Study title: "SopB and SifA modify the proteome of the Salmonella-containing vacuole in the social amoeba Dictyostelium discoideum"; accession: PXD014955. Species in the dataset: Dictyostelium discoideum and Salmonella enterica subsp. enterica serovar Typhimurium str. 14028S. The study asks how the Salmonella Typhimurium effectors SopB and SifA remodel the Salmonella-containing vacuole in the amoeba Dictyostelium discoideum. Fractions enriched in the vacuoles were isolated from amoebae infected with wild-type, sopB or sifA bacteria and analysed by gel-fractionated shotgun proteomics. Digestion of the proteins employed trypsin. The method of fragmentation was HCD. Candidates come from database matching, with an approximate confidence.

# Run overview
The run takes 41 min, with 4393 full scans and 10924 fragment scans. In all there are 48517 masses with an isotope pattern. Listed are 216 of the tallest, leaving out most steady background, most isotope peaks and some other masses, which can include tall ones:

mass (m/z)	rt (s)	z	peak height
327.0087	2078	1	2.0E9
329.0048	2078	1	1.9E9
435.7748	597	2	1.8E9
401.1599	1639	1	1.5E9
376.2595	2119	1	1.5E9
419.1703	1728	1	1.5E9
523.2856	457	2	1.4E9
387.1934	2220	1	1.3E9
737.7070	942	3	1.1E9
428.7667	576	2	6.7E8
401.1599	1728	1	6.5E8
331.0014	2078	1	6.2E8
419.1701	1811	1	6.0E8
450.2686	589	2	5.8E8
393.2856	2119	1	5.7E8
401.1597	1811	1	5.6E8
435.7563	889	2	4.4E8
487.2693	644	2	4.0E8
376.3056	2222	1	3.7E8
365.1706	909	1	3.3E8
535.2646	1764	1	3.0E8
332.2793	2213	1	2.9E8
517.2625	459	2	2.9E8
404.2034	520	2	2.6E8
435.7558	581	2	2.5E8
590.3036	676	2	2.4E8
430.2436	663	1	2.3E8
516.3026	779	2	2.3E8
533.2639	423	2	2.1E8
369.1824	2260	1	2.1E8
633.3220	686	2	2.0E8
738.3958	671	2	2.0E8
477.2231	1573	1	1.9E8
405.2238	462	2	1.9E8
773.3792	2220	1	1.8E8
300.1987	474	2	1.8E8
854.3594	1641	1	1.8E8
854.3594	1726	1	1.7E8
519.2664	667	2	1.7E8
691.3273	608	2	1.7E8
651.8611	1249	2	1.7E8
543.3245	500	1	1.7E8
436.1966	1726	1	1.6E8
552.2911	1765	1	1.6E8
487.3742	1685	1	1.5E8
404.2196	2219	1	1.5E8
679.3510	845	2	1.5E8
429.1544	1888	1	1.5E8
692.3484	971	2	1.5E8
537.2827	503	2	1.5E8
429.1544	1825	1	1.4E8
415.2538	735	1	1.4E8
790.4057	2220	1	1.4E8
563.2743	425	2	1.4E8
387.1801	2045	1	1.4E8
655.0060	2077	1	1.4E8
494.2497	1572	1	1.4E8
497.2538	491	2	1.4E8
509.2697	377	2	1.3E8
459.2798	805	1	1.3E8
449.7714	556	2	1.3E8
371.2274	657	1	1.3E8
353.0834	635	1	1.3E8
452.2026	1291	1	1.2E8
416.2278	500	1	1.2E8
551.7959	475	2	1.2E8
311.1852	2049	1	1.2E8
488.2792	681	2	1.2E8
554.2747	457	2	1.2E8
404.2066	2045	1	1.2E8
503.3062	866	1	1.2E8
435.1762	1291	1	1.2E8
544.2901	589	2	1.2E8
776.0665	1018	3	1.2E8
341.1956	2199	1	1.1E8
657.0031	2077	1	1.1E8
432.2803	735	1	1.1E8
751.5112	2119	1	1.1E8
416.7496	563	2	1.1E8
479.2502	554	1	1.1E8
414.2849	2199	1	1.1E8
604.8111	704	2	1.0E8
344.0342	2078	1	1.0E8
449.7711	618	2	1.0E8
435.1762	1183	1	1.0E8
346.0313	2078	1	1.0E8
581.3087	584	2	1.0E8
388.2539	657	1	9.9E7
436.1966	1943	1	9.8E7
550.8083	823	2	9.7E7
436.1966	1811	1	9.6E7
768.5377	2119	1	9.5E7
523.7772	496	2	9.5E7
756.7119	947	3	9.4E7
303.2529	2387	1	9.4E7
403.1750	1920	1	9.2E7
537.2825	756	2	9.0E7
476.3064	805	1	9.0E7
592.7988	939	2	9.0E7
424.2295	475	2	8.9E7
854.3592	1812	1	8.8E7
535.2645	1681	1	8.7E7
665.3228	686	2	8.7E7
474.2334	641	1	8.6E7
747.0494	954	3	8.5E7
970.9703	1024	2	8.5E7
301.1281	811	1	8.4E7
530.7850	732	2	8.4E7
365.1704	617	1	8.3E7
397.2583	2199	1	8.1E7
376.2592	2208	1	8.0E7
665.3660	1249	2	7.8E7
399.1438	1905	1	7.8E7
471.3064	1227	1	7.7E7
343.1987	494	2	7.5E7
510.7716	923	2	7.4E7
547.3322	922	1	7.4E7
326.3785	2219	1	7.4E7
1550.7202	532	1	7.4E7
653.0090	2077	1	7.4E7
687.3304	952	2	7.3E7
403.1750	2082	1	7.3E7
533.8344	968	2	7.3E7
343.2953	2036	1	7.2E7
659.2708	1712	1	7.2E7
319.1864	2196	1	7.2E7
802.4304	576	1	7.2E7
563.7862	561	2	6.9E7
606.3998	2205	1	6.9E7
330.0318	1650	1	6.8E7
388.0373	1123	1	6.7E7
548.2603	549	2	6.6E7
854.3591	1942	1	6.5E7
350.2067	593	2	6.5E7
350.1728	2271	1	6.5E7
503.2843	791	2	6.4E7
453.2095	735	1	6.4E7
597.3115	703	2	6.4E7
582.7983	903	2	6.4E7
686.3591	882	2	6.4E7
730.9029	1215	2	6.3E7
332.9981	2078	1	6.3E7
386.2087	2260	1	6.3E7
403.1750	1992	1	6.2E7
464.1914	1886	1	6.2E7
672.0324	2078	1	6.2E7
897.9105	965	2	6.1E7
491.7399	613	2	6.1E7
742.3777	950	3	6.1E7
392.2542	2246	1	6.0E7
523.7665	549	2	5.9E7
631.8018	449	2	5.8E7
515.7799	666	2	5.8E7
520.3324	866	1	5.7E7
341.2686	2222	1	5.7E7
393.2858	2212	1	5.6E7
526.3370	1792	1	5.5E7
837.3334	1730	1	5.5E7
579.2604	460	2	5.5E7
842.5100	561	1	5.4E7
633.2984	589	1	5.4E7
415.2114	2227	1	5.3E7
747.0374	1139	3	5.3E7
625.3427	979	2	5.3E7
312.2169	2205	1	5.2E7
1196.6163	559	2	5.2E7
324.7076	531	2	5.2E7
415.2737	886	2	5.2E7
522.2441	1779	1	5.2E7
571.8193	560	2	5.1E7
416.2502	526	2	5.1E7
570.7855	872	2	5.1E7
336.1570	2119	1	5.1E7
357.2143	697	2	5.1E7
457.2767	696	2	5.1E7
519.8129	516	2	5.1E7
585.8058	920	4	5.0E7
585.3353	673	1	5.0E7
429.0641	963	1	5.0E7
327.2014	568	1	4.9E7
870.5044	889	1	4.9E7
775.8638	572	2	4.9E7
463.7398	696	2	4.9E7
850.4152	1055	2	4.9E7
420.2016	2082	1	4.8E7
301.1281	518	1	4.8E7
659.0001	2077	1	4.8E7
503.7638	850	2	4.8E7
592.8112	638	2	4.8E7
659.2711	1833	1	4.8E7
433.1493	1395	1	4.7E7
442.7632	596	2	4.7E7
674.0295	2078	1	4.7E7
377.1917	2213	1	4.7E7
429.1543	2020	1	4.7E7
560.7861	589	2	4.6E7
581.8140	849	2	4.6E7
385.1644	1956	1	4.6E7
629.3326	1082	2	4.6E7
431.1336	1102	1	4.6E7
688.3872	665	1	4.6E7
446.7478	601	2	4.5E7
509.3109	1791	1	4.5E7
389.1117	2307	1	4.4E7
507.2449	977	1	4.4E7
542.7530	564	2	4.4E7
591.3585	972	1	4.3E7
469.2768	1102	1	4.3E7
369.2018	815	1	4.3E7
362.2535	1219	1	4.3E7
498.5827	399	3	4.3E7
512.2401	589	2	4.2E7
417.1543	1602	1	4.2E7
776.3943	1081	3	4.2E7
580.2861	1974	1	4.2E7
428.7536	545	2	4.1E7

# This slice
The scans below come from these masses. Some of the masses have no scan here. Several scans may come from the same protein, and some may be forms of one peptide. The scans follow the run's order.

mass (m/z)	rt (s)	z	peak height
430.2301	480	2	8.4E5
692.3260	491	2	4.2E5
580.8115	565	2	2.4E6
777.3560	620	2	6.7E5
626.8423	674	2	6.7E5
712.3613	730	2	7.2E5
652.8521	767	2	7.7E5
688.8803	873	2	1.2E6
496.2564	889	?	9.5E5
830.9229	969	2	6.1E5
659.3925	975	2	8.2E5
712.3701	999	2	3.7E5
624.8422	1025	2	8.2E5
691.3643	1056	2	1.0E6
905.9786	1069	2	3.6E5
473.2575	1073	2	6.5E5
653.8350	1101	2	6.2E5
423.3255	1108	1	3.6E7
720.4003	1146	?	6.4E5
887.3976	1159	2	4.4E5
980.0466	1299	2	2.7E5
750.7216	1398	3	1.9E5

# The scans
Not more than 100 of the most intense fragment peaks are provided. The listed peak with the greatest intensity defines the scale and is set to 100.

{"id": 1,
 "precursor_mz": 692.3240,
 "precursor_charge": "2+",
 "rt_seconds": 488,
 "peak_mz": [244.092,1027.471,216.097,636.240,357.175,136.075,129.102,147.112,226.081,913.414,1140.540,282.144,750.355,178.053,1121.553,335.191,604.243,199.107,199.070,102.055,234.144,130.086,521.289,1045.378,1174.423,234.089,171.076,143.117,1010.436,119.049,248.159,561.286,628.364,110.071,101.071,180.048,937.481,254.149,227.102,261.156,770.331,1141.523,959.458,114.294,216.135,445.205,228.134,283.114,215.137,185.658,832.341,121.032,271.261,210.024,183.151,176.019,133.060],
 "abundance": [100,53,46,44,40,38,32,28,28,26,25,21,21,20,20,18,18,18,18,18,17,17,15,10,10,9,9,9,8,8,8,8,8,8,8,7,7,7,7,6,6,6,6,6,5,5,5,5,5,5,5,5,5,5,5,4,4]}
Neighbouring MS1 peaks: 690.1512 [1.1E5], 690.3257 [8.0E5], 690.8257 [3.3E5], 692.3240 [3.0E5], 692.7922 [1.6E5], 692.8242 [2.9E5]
Ion assignments:
m/z 147.112: y1
m/z 248.159: y2
m/z 335.191: y3
m/z 521.289: y5
m/z 750.355: y7
m/z 913.414: y8
m/z 1027.471: y9
m/z 1140.540: y10
m/z 244.092: b2
m/z 357.175: b3
m/z 129.102: y1-H2O
m/z 130.086: y1-NH3
m/z 1010.436: y9-NH3
m/z 226.081: b2-H2O
m/z 216.097: a2
m/z 228.134: int. IN
m/z 102.055: immonium E
m/z 136.075: immonium Y
Sequence: NEINYNDSVSTK
Conf.: very high, 99%
Protein: AAA+ ATPase domain-containing protein (DDB_G0268504, Q55GE4)

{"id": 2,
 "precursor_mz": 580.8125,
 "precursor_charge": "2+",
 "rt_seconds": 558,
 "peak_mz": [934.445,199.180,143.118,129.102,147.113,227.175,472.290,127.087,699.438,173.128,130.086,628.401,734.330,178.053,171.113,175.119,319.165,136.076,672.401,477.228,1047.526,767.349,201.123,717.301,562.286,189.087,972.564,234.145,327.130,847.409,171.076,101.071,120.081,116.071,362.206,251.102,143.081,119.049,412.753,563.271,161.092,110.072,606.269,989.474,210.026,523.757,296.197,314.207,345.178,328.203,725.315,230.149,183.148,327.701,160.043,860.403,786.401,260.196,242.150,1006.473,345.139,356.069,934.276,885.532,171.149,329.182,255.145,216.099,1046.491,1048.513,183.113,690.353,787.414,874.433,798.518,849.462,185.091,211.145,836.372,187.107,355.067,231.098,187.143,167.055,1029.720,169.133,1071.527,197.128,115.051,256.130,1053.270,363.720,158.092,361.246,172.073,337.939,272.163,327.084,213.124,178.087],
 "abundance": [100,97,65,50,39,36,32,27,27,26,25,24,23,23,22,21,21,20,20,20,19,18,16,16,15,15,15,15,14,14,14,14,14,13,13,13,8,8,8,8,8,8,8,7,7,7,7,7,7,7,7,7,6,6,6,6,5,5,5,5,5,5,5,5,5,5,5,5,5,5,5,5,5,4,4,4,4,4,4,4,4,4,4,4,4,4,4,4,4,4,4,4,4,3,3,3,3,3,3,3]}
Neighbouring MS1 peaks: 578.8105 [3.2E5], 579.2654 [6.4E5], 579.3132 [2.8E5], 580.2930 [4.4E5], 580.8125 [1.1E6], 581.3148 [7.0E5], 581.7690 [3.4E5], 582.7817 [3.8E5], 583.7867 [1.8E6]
Ion assignments:
m/z 147.113: y1
m/z 234.145: y2
m/z 362.206: y3
m/z 477.228: y4
m/z 606.269: y5
m/z 734.330: y6
m/z 847.409: y7
m/z 934.445: y8
m/z 1047.526: y9
m/z 227.175: b2
m/z 314.207: b3
m/z 129.102: y1-H2O
m/z 130.086: y1-NH3
m/z 345.178: y3-NH3
m/z 717.301: y6-NH3
m/z 296.197: b3-H2O
m/z 199.180: a2
m/z 329.182: int. SLQ
m/z 101.071: immonium Q
Sequence: ILSLQEDQSK
Conf.: very high, 99%
Protein: AAA+ ATPase domain-containing protein (DDB_G0268504, Q55GE4)

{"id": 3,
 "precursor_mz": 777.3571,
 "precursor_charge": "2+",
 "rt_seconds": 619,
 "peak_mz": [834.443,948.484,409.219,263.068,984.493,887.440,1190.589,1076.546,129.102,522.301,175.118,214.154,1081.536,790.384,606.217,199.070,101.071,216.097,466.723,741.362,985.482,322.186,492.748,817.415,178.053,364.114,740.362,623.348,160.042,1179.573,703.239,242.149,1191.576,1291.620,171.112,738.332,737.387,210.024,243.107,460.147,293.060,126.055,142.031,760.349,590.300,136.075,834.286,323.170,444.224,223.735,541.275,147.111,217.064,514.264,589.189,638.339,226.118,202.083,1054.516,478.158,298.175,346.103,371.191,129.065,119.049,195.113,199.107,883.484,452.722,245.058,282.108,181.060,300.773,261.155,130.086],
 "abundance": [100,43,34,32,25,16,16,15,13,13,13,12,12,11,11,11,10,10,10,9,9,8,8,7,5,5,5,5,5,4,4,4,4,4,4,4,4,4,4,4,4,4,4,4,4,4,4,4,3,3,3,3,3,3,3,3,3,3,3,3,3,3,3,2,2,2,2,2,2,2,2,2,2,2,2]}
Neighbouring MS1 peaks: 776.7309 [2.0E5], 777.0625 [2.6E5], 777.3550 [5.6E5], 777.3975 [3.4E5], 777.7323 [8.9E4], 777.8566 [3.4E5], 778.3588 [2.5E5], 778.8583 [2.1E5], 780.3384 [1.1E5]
Ion assignments:
m/z 175.118: y1
m/z 322.186: y2
m/z 409.219: y3
m/z 522.301: y4
m/z 623.348: y5
m/z 737.387: y6
m/z 834.443: y7
m/z 948.484: y8
m/z 1076.546: y9
m/z 1190.589: y10
m/z 1291.620: y11
m/z 263.068: b2
m/z 364.114: b3
m/z 478.158: b4
m/z 606.217: b5
m/z 817.415: y7-NH3
m/z 199.070: b2-CH4SO
m/z 245.058: b2-H2O
m/z 346.103: b3-H2O
m/z 460.147: b4-H2O
m/z 589.189: b5-NH3
m/z 703.239: b6-NH3
m/z 216.097: int. TN
m/z 243.107: int. NQ
m/z 101.071: immonium Q
Sequence: M[Oxidation]DTNQNPNTLSFR
Conf.: very high, 99%
Protein: AAA+ ATPase domain-containing protein (DDB_G0268504, Q55GE4)

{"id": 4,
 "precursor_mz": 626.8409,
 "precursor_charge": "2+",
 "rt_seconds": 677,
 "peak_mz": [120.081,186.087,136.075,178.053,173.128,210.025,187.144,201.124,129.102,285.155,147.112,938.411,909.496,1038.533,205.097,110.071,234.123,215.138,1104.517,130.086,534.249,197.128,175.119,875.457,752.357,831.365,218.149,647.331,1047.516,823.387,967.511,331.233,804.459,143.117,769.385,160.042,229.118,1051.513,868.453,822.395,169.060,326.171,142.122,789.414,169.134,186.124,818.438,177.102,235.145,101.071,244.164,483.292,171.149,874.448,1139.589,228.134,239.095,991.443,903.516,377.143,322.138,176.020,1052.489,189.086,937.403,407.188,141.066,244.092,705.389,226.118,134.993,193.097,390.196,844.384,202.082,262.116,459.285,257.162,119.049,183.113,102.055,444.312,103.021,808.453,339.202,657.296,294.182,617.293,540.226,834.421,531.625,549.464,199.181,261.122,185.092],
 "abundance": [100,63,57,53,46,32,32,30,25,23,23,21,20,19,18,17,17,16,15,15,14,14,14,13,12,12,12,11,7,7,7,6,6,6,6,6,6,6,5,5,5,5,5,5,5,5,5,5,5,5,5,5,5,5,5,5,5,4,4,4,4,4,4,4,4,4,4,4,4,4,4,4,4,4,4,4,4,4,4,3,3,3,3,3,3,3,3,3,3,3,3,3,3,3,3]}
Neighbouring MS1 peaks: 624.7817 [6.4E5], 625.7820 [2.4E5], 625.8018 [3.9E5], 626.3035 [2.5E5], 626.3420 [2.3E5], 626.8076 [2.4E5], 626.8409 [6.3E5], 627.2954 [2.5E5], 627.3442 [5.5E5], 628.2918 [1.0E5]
Ion assignments:
m/z 147.112: y1
m/z 218.149: y2
m/z 331.233: y3
m/z 444.312: y4
m/z 808.453: y7
m/z 909.496: y8
m/z 1038.533: y9
m/z 1139.589: y10
m/z 215.138: b2
m/z 129.102: y1-H2O
m/z 130.086: y1-NH3
m/z 201.124: y2-NH3
m/z 197.128: b2-H2O
m/z 326.171: b3-H2O
m/z 187.144: a2
m/z 102.055: immonium E
m/z 136.075: immonium Y
Sequence: LTETSNYLIAK
Conf.: high, 95%
Protein: THH1/TOM1/TOM3 domain-containing protein (DDB_G0287239, Q54KM4)

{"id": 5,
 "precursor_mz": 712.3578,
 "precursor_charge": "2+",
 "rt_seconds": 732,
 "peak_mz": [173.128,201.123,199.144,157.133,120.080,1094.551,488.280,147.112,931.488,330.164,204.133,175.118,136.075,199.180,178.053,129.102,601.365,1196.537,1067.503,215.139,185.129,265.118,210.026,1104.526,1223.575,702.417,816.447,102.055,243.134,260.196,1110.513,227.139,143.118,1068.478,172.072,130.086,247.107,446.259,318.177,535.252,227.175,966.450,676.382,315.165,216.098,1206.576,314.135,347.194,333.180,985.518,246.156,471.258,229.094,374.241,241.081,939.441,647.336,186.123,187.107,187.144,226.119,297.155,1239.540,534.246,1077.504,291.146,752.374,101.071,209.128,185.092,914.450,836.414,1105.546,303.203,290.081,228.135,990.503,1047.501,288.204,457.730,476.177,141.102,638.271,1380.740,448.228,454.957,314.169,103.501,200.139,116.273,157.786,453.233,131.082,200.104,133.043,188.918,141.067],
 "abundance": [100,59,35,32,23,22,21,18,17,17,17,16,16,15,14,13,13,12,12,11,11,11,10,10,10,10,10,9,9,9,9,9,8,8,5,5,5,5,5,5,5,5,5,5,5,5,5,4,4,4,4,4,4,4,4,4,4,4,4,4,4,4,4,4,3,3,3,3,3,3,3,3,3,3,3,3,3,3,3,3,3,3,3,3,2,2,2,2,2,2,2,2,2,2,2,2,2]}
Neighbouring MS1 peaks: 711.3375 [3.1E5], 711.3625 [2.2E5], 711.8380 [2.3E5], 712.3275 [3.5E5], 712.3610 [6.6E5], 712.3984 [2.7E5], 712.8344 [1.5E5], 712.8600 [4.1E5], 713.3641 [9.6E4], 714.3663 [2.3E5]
Ion assignments:
m/z 147.112: y1
m/z 260.196: y2
m/z 374.241: y3
m/z 488.280: y4
m/z 601.365: y5
m/z 702.417: y6
m/z 816.447: y7
m/z 931.488: y8
m/z 1094.551: y9
m/z 1223.575: y10
m/z 201.123: b2
m/z 330.164: b3
m/z 129.102: y1-H2O
m/z 130.086: y1-NH3
m/z 471.258: y4-NH3
m/z 914.450: y8-NH3
m/z 457.730: y8-NH3++
m/z 1077.504: y9-NH3
m/z 1206.576: y10-NH3
m/z 173.128: a2
m/z 187.144: int. TI-CO
m/z 200.139: int. IN-CO
m/z 215.139: int. TI
m/z 216.098: int. NT
m/z 228.135: int. IN
m/z 229.094: int. NN
m/z 243.134: int. LE
m/z 102.055: immonium E
m/z 136.075: immonium Y
Sequence: SLEYDNTINNIK
Conf.: very high, 99%
Protein: AAA+ ATPase domain-containing protein (DDB_G0268504, Q55GE4)

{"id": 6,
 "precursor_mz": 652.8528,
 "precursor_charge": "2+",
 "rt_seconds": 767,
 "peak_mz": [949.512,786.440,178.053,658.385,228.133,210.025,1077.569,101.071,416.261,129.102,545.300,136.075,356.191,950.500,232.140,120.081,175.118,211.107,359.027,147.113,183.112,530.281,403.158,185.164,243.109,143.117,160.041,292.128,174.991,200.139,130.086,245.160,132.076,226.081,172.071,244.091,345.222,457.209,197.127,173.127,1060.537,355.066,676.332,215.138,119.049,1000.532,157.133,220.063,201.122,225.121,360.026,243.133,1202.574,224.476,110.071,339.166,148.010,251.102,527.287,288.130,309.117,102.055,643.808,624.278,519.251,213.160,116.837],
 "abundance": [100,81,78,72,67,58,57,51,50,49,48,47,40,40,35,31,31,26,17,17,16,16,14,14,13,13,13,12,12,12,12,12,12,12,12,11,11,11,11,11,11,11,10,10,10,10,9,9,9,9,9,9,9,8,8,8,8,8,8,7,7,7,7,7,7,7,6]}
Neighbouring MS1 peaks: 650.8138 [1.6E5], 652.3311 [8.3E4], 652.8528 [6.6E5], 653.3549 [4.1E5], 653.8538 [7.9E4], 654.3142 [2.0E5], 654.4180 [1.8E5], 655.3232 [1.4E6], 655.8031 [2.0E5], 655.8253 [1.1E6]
Ion assignments:
m/z 175.118: y1
m/z 232.140: y2
m/z 345.222: y3
m/z 416.261: y4
m/z 545.300: y5
m/z 658.385: y6
m/z 786.440: y7
m/z 949.512: y8
m/z 1077.569: y9
m/z 228.133: b2
m/z 356.191: b3
m/z 519.251: b4
m/z 527.287: y5-H2O
m/z 1060.537: y9-NH3
m/z 530.281: y9-H2O++
m/z 211.107: b2-NH3
m/z 339.166: b3-NH3
m/z 200.139: a2
m/z 215.138: int. LE-CO
m/z 225.121: int. LE-H2O
m/z 243.109: int. NQ
m/z 243.133: int. LE
m/z 292.128: int. QY
m/z 101.071: immonium Q
m/z 102.055: immonium E
m/z 136.075: immonium Y
Sequence: LNQYQLEAIGR
Conf.: very high, 99%
Protein: AAA+ ATPase domain-containing protein (DDB_G0268504, Q55GE4)

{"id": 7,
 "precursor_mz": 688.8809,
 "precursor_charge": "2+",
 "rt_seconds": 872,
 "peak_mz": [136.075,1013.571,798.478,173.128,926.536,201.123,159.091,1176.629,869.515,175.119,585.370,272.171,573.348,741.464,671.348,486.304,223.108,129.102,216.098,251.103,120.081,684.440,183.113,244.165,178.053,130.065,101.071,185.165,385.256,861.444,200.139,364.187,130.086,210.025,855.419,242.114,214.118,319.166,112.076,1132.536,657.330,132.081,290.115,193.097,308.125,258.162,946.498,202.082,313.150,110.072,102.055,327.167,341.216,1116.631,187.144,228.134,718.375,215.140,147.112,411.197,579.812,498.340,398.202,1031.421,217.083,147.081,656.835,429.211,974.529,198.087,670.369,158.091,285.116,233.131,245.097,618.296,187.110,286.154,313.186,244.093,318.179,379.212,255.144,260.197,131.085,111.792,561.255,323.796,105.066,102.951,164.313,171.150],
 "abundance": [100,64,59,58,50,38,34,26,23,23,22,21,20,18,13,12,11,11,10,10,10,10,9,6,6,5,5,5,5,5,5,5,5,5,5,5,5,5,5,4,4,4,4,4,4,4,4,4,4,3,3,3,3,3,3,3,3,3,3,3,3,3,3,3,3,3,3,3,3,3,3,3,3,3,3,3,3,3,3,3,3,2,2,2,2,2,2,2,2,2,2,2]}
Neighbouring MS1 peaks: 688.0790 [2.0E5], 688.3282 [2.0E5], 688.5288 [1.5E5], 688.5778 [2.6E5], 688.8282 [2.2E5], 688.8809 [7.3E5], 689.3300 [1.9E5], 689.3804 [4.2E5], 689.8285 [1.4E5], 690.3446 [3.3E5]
Ion assignments:
m/z 175.119: y1
m/z 272.171: y2
m/z 385.256: y3
m/z 486.304: y4
m/z 585.370: y5
m/z 684.440: y6
m/z 741.464: y7
m/z 798.478: y8
m/z 869.515: y9
m/z 926.536: y10
m/z 1013.571: y11
m/z 1176.629: y12
m/z 201.123: b2
m/z 364.187: b3
m/z 158.091: y1-NH3
m/z 255.144: y2-NH3
m/z 579.812: y12-H2O++
m/z 183.113: b2-H2O
m/z 618.296: b7-H2O
m/z 173.128: a2
m/z 187.144: int. TL-CO
m/z 198.087: int. SGA-H2O
m/z 214.118: int. GGV
m/z 215.140: int. TL
m/z 216.098: int. SGA
m/z 223.108: int. YS-CO
m/z 251.103: int. YS
m/z 290.115: int. YSG-H2O
m/z 308.125: int. YSG
m/z 313.186: int. GGVV
m/z 136.075: immonium Y
Sequence: SLYSGAGGVVTLPR
Conf.: very high, 99%
Protein: AAA+ ATPase domain-containing protein (DDB_G0268504, Q55GE4)

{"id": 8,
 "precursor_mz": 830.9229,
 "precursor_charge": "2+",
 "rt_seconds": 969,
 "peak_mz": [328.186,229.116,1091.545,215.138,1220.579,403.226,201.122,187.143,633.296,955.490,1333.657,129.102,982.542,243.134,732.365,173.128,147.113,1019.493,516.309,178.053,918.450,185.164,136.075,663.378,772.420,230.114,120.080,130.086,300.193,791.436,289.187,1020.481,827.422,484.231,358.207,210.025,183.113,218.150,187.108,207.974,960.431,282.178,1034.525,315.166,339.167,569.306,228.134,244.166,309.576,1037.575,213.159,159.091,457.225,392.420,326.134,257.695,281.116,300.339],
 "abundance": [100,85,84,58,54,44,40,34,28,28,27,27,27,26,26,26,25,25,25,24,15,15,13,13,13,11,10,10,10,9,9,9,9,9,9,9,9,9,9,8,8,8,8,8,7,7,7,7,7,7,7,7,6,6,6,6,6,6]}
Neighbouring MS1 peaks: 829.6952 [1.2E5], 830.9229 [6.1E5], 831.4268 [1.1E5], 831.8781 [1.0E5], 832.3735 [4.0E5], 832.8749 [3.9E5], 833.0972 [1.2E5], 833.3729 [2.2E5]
Ion assignments:
m/z 147.113: y1
m/z 244.166: y2
m/z 358.207: y3
m/z 633.296: y6
m/z 732.365: y7
m/z 918.450: y8
m/z 1019.493: y9
m/z 201.122: b2
m/z 300.193: b3
m/z 129.102: y1-H2O
m/z 130.086: y1-NH3
m/z 569.306: y6-CH4SO
m/z 955.490: y9-CH4SO
m/z 183.113: b2-H2O
m/z 282.178: b3-H2O
m/z 173.128: a2
m/z 228.134: int. VGA
m/z 159.091: immonium W
Sequence: LSVDNITWVGAM[Oxidation]NPK
Conf.: very high, 98%
Protein: AAA+ ATPase domain-containing protein (DDB_G0268504, Q55GE4)

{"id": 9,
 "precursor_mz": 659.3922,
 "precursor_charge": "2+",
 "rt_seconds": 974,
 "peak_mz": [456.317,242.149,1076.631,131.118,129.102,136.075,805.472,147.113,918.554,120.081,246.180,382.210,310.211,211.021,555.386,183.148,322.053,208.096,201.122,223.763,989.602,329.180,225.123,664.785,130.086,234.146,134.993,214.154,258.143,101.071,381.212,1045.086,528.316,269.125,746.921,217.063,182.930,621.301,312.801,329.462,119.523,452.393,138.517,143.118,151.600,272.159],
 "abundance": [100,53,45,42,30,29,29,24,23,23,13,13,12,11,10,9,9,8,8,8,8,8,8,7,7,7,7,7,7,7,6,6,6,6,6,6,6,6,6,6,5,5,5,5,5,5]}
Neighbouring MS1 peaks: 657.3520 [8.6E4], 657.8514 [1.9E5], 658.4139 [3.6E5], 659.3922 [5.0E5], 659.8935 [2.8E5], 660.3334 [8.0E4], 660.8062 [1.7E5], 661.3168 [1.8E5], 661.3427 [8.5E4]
Ion assignments:
m/z 147.113: y1
m/z 246.180: y2
m/z 456.317: y4
m/z 555.386: y5
m/z 805.472: y7
m/z 918.554: y8
m/z 989.602: y9
m/z 1076.631: y10
m/z 242.149: b2
m/z 329.180: b3
m/z 129.102: y1-H2O
m/z 130.086: y1-NH3
m/z 225.123: b2-NH3
m/z 382.210: b4-H2O
m/z 214.154: a2
m/z 201.122: int. LS
m/z 272.159: int. SAL
m/z 310.211: int. VPI
m/z 101.071: immonium Q
m/z 136.075: immonium Y
Sequence: LQSALSYVPIVK
Conf.: very high, 99%
Protein: AAA+ ATPase domain-containing protein (DDB_G0268504, Q55GE4)

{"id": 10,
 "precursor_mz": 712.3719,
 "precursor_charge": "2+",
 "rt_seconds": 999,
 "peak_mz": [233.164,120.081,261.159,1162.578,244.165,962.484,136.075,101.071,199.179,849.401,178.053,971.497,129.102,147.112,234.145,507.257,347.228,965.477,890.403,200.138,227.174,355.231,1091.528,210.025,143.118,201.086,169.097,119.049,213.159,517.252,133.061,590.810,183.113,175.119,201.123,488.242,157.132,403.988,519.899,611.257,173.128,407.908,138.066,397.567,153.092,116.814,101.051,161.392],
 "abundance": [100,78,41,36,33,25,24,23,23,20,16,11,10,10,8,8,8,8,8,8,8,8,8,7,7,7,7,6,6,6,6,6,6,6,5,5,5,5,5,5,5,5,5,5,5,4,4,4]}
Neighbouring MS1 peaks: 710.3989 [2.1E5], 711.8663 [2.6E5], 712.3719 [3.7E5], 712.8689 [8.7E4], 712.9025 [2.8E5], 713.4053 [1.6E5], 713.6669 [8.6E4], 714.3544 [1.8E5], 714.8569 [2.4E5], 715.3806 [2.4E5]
Ion assignments:
m/z 147.112: y1
m/z 234.145: y2
m/z 347.228: y3
m/z 507.257: y4
m/z 849.401: y7
m/z 962.484: y8
m/z 1091.528: y9
m/z 1162.578: y10
m/z 261.159: b2
m/z 129.102: y1-H2O
m/z 233.164: a2
m/z 173.128: int. LS-CO
m/z 183.113: int. LS-H2O
m/z 201.086: int. AE
m/z 201.123: int. LS
m/z 120.081: immonium F
Sequence: FIAEIDNIC[Carbamidomethyl]LSK picked at isotope +1
Conf.: very high, 99%
Protein: AAA+ ATPase domain-containing protein (DDB_G0268504, Q55GE4)

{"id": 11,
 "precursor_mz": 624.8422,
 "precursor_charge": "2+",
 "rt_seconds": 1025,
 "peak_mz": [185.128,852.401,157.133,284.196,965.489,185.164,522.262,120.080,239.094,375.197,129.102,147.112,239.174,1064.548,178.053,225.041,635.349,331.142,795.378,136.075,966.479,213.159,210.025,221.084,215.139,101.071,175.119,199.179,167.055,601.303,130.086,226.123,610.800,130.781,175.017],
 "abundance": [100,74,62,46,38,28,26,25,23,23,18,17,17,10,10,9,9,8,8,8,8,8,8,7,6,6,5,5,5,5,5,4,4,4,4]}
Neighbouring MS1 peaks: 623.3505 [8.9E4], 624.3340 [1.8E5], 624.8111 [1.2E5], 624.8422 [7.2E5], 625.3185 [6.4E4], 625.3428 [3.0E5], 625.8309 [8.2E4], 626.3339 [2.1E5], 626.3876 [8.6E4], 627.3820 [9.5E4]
Ion assignments:
m/z 147.112: y1
m/z 375.197: y3
m/z 522.262: y4
m/z 635.349: y5
m/z 795.378: y6
m/z 852.401: y7
m/z 965.489: y8
m/z 1064.548: y9
m/z 185.128: b2
m/z 284.196: b3
m/z 129.102: y1-H2O
m/z 130.086: y1-NH3
m/z 157.133: a2
m/z 185.164: int. LV-CO
m/z 213.159: int. LV
m/z 331.142: int. IGC[Carbamidomethyl]
m/z 120.080: immonium F
Sequence: ALVIGC[Carbamidomethyl]LFNNK
Conf.: very high, 99%
Protein: AAA+ ATPase domain-containing protein (DDB_G0268504, Q55GE4)

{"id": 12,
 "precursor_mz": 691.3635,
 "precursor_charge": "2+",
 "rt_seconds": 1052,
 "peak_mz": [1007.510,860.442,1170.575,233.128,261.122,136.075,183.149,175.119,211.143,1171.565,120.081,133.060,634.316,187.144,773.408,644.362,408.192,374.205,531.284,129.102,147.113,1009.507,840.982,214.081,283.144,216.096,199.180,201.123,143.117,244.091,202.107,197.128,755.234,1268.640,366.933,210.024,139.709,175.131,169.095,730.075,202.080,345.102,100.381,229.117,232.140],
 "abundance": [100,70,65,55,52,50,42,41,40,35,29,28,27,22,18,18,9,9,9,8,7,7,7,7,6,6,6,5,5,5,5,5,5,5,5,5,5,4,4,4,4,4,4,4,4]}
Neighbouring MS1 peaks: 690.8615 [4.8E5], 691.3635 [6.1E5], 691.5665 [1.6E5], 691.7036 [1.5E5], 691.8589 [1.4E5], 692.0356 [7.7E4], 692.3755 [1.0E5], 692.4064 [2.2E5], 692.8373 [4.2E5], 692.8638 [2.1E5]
Ion assignments:
m/z 175.119: y1
m/z 531.284: y4
m/z 644.362: y5
m/z 773.408: y6
m/z 860.442: y7
m/z 1007.510: y8
m/z 1170.575: y9
m/z 634.316: y10++
m/z 211.143: b2
m/z 374.205: b3
m/z 183.149: a2
m/z 201.123: int. ID-CO
m/z 229.117: int. ID
m/z 233.128: int. PY-CO
m/z 261.122: int. PY
m/z 408.192: int. PYF
m/z 120.081: immonium F
m/z 136.075: immonium Y
Sequence: LPYFSEIQIDR picked at isotope +1
Conf.: very high, 99%
Protein: AAA+ ATPase domain-containing protein (DDB_G0268504, Q55GE4)

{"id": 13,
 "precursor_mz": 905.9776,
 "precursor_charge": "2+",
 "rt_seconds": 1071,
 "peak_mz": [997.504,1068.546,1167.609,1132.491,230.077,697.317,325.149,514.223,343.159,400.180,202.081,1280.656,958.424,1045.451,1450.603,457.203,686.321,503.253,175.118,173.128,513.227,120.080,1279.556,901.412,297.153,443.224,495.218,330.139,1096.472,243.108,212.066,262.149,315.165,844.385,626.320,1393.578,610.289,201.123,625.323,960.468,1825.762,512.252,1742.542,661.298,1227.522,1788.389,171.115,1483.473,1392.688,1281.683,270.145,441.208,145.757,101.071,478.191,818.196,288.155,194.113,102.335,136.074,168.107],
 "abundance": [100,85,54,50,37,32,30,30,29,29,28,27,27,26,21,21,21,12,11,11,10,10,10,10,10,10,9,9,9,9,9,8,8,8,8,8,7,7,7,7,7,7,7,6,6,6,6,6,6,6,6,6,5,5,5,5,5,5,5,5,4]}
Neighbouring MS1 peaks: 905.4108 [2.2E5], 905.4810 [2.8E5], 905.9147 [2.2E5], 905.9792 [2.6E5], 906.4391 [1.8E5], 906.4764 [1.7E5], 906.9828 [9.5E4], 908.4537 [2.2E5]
Ion assignments:
m/z 175.118: y1
m/z 686.321: y5
m/z 997.504: y8
m/z 1068.546: y9
m/z 1167.609: y10
m/z 201.123: b2
m/z 288.155: b3
m/z 270.145: b3-H2O
m/z 512.252: b5-H2O
m/z 513.227: b5-NH3
m/z 625.323: b6-H2O
m/z 626.320: b6-NH3
m/z 173.128: a2
m/z 297.153: int. ISN-H2O
m/z 315.165: int. ISN
m/z 330.139: int. SNQ
m/z 443.224: int. ISNQ
m/z 101.071: immonium Q
m/z 120.080: immonium F
m/z 136.074: immonium Y
Sequence: SISNQLVAPTISFNYR picked at isotope +1
Conf.: high, 90%
Protein: AAA+ ATPase domain-containing protein (DDB_G0268504, Q55GE4)

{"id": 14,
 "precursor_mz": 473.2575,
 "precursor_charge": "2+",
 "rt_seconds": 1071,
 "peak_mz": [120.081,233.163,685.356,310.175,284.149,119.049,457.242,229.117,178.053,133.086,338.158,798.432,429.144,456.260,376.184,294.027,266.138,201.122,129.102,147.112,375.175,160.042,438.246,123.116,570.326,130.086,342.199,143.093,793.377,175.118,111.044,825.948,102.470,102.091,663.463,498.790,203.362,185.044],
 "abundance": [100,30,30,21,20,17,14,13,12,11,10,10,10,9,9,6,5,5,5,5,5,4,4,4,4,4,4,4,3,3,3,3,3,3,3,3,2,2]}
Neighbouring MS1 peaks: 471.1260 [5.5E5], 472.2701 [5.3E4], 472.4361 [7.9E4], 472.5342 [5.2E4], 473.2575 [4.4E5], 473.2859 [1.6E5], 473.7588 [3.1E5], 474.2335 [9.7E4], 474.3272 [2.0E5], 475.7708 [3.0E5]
Ion assignments:
m/z 147.112: y1
m/z 310.175: y2
m/z 457.242: y3
m/z 570.326: y4
m/z 685.356: y5
m/z 798.432: y6
m/z 376.184: b3
m/z 129.102: y1-H2O
m/z 130.086: y1-NH3
m/z 233.163: a2
m/z 201.122: int. LD-CO
m/z 229.117: int. LD
m/z 342.199: int. LDL
m/z 120.081: immonium F
Sequence: FLDLFYK
Conf.: very high, 98%
Protein: AAA+ ATPase domain-containing protein (DDB_G0268504, Q55GE4)

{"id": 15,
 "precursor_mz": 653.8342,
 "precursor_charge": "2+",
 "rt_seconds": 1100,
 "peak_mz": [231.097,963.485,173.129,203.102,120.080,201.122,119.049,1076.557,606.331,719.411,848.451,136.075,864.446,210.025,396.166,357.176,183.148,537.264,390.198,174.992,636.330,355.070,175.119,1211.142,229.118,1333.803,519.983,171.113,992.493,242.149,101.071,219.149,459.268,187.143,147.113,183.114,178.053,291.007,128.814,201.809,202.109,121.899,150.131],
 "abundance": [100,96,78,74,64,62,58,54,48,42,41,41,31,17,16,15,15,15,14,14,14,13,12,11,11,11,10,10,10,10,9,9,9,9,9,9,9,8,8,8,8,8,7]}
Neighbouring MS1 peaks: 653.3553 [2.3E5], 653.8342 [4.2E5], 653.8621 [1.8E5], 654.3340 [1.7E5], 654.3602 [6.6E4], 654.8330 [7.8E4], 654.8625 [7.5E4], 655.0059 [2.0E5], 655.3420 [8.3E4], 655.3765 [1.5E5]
Ion assignments:
m/z 175.119: y1
m/z 459.268: y4
m/z 606.331: y5
m/z 719.411: y6
m/z 848.451: y7
m/z 963.485: y8
m/z 1076.557: y9
m/z 231.097: b2
m/z 203.102: a2
m/z 171.113: int. GI
m/z 201.122: int. ID-CO
m/z 229.118: int. ID
m/z 390.198: int. ELF
m/z 120.080: immonium F
Sequence: TEIDELFNGIR
Conf.: very high, 99%
Protein: AAA+ ATPase domain-containing protein (DDB_G0268504, Q55GE4)

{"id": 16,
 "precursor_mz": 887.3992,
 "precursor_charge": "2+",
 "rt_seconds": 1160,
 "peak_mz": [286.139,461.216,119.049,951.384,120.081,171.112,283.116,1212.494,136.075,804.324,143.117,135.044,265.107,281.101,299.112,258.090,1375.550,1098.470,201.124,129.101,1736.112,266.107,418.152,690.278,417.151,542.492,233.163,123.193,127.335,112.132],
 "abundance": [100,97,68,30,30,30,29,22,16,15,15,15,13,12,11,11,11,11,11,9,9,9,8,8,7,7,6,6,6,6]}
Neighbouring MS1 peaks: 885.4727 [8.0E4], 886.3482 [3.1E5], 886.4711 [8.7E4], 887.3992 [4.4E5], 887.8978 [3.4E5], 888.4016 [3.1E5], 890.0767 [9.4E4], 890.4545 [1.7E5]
Ion assignments:
m/z 461.216: y4
m/z 690.278: y6
m/z 804.324: y7
m/z 951.384: y8
m/z 1098.470: y9
m/z 1212.494: y10
m/z 1375.550: y11
m/z 171.112: b2
m/z 286.139: b3
m/z 129.101: y1-H2O
m/z 143.117: a2
m/z 258.090: int. PC[Carbamidomethyl]
m/z 120.081: immonium F
m/z 136.075: immonium Y
Sequence: AVDLYNFFNNDPC[Carbamidomethyl]GK
Conf.: very high, 99%
Protein: AAA+ ATPase domain-containing protein (DDB_G0268504, Q55GE4)

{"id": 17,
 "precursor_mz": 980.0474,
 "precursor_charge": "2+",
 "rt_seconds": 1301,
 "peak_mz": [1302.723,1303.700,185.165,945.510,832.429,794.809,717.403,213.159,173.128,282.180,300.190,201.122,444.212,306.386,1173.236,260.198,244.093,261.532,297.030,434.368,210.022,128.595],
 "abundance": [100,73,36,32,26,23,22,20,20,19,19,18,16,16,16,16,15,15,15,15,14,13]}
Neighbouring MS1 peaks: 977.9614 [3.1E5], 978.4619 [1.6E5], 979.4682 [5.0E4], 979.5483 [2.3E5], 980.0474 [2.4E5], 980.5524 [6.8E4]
Ion assignments:
m/z 260.198: y2
m/z 717.403: y6
m/z 832.429: y7
m/z 945.510: y8
m/z 1302.723: y11
m/z 213.159: b2
m/z 300.190: b3
m/z 282.180: b3-H2O
m/z 185.165: a2
m/z 173.128: int. IS-CO
m/z 201.122: int. IS
m/z 244.093: int. NE
Sequence: VISLNEPFLIDDQTLIK picked at isotope +1
Conf.: high, 90%
Protein: AAA+ ATPase domain-containing protein (DDB_G0268504, Q55GE4)

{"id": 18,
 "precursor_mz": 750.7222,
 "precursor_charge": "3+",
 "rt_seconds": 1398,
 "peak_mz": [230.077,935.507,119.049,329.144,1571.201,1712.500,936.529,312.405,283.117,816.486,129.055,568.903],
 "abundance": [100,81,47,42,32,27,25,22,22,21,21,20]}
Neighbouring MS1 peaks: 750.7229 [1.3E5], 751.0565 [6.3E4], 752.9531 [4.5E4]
Ion assignments:
m/z 935.507: y8
m/z 230.077: b2
m/z 329.144: b3
Sequence: DNVLTQDQANTIFTLENALK picked at isotope +2
Conf.: low, 60%
Protein: AAA+ ATPase domain-containing protein (DDB_G0268504, Q55GE4), if the peptide is right

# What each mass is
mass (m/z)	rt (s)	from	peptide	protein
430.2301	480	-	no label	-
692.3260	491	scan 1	NEINYNDSVSTK	AAA+ ATPase domain-containing protein (Q55GE4)
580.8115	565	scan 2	ILSLQEDQSK	AAA+ ATPase domain-containing protein (Q55GE4)
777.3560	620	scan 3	M[Oxidation]DTNQNPNTLSFR	AAA+ ATPase domain-containing protein (Q55GE4)
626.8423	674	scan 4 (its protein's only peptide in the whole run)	LTETSNYLIAK	THH1/TOM1/TOM3 domain-containing protein (Q54KM4) (rests on one peptide)
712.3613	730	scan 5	SLEYDNTINNIK	AAA+ ATPase domain-containing protein (Q55GE4)
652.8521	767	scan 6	LNQYQLEAIGR	AAA+ ATPase domain-containing protein (Q55GE4)
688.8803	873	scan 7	SLYSGAGGVVTLPR	AAA+ ATPase domain-containing protein (Q55GE4)
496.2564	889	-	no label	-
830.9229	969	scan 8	LSVDNITWVGAM[Oxidation]NPK	AAA+ ATPase domain-containing protein (Q55GE4)
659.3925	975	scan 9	LQSALSYVPIVK	AAA+ ATPase domain-containing protein (Q55GE4)
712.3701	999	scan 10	FIAEIDNIC[Carbamidomethyl]LSK picked at isotope +1	AAA+ ATPase domain-containing protein (Q55GE4)
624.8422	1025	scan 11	ALVIGC[Carbamidomethyl]LFNNK	AAA+ ATPase domain-containing protein (Q55GE4)
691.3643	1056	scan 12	LPYFSEIQIDR picked at isotope +1	AAA+ ATPase domain-containing protein (Q55GE4)
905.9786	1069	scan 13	SISNQLVAPTISFNYR picked at isotope +1	AAA+ ATPase domain-containing protein (Q55GE4)
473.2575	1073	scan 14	FLDLFYK	AAA+ ATPase domain-containing protein (Q55GE4)
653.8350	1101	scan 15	TEIDELFNGIR	AAA+ ATPase domain-containing protein (Q55GE4)
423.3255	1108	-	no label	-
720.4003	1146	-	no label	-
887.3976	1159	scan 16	AVDLYNFFNNDPC[Carbamidomethyl]GK	AAA+ ATPase domain-containing protein (Q55GE4)
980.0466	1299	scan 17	VISLNEPFLIDDQTLIK picked at isotope +1	AAA+ ATPase domain-containing protein (Q55GE4)
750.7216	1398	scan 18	DNVLTQDQANTIFTLENALK picked at isotope +2 (uncertain)	AAA+ ATPase domain-containing protein (Q55GE4), if the peptide is right

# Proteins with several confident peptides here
- Scans 1, 2, 3, 5, 6, 7, 8, 9, 10, 11, 12, 13, 14, 15, 16 and 17: 16 peptides of AAA+ ATPase domain-containing protein (DDB_G0268504, Q55GE4). These scans cover residues 356-367, 634-650, 1079-1089, 1092-1103, 1225-1238, 2176-2190, 2299-2313, 2575-2585, 2683-2694, 2701-2713, 3189-3204, 3338-3348, 3787-3796, 4263-4274, 4282-4288 and 4564-4574 of its 5277 residues. Scan 18 may belong here too.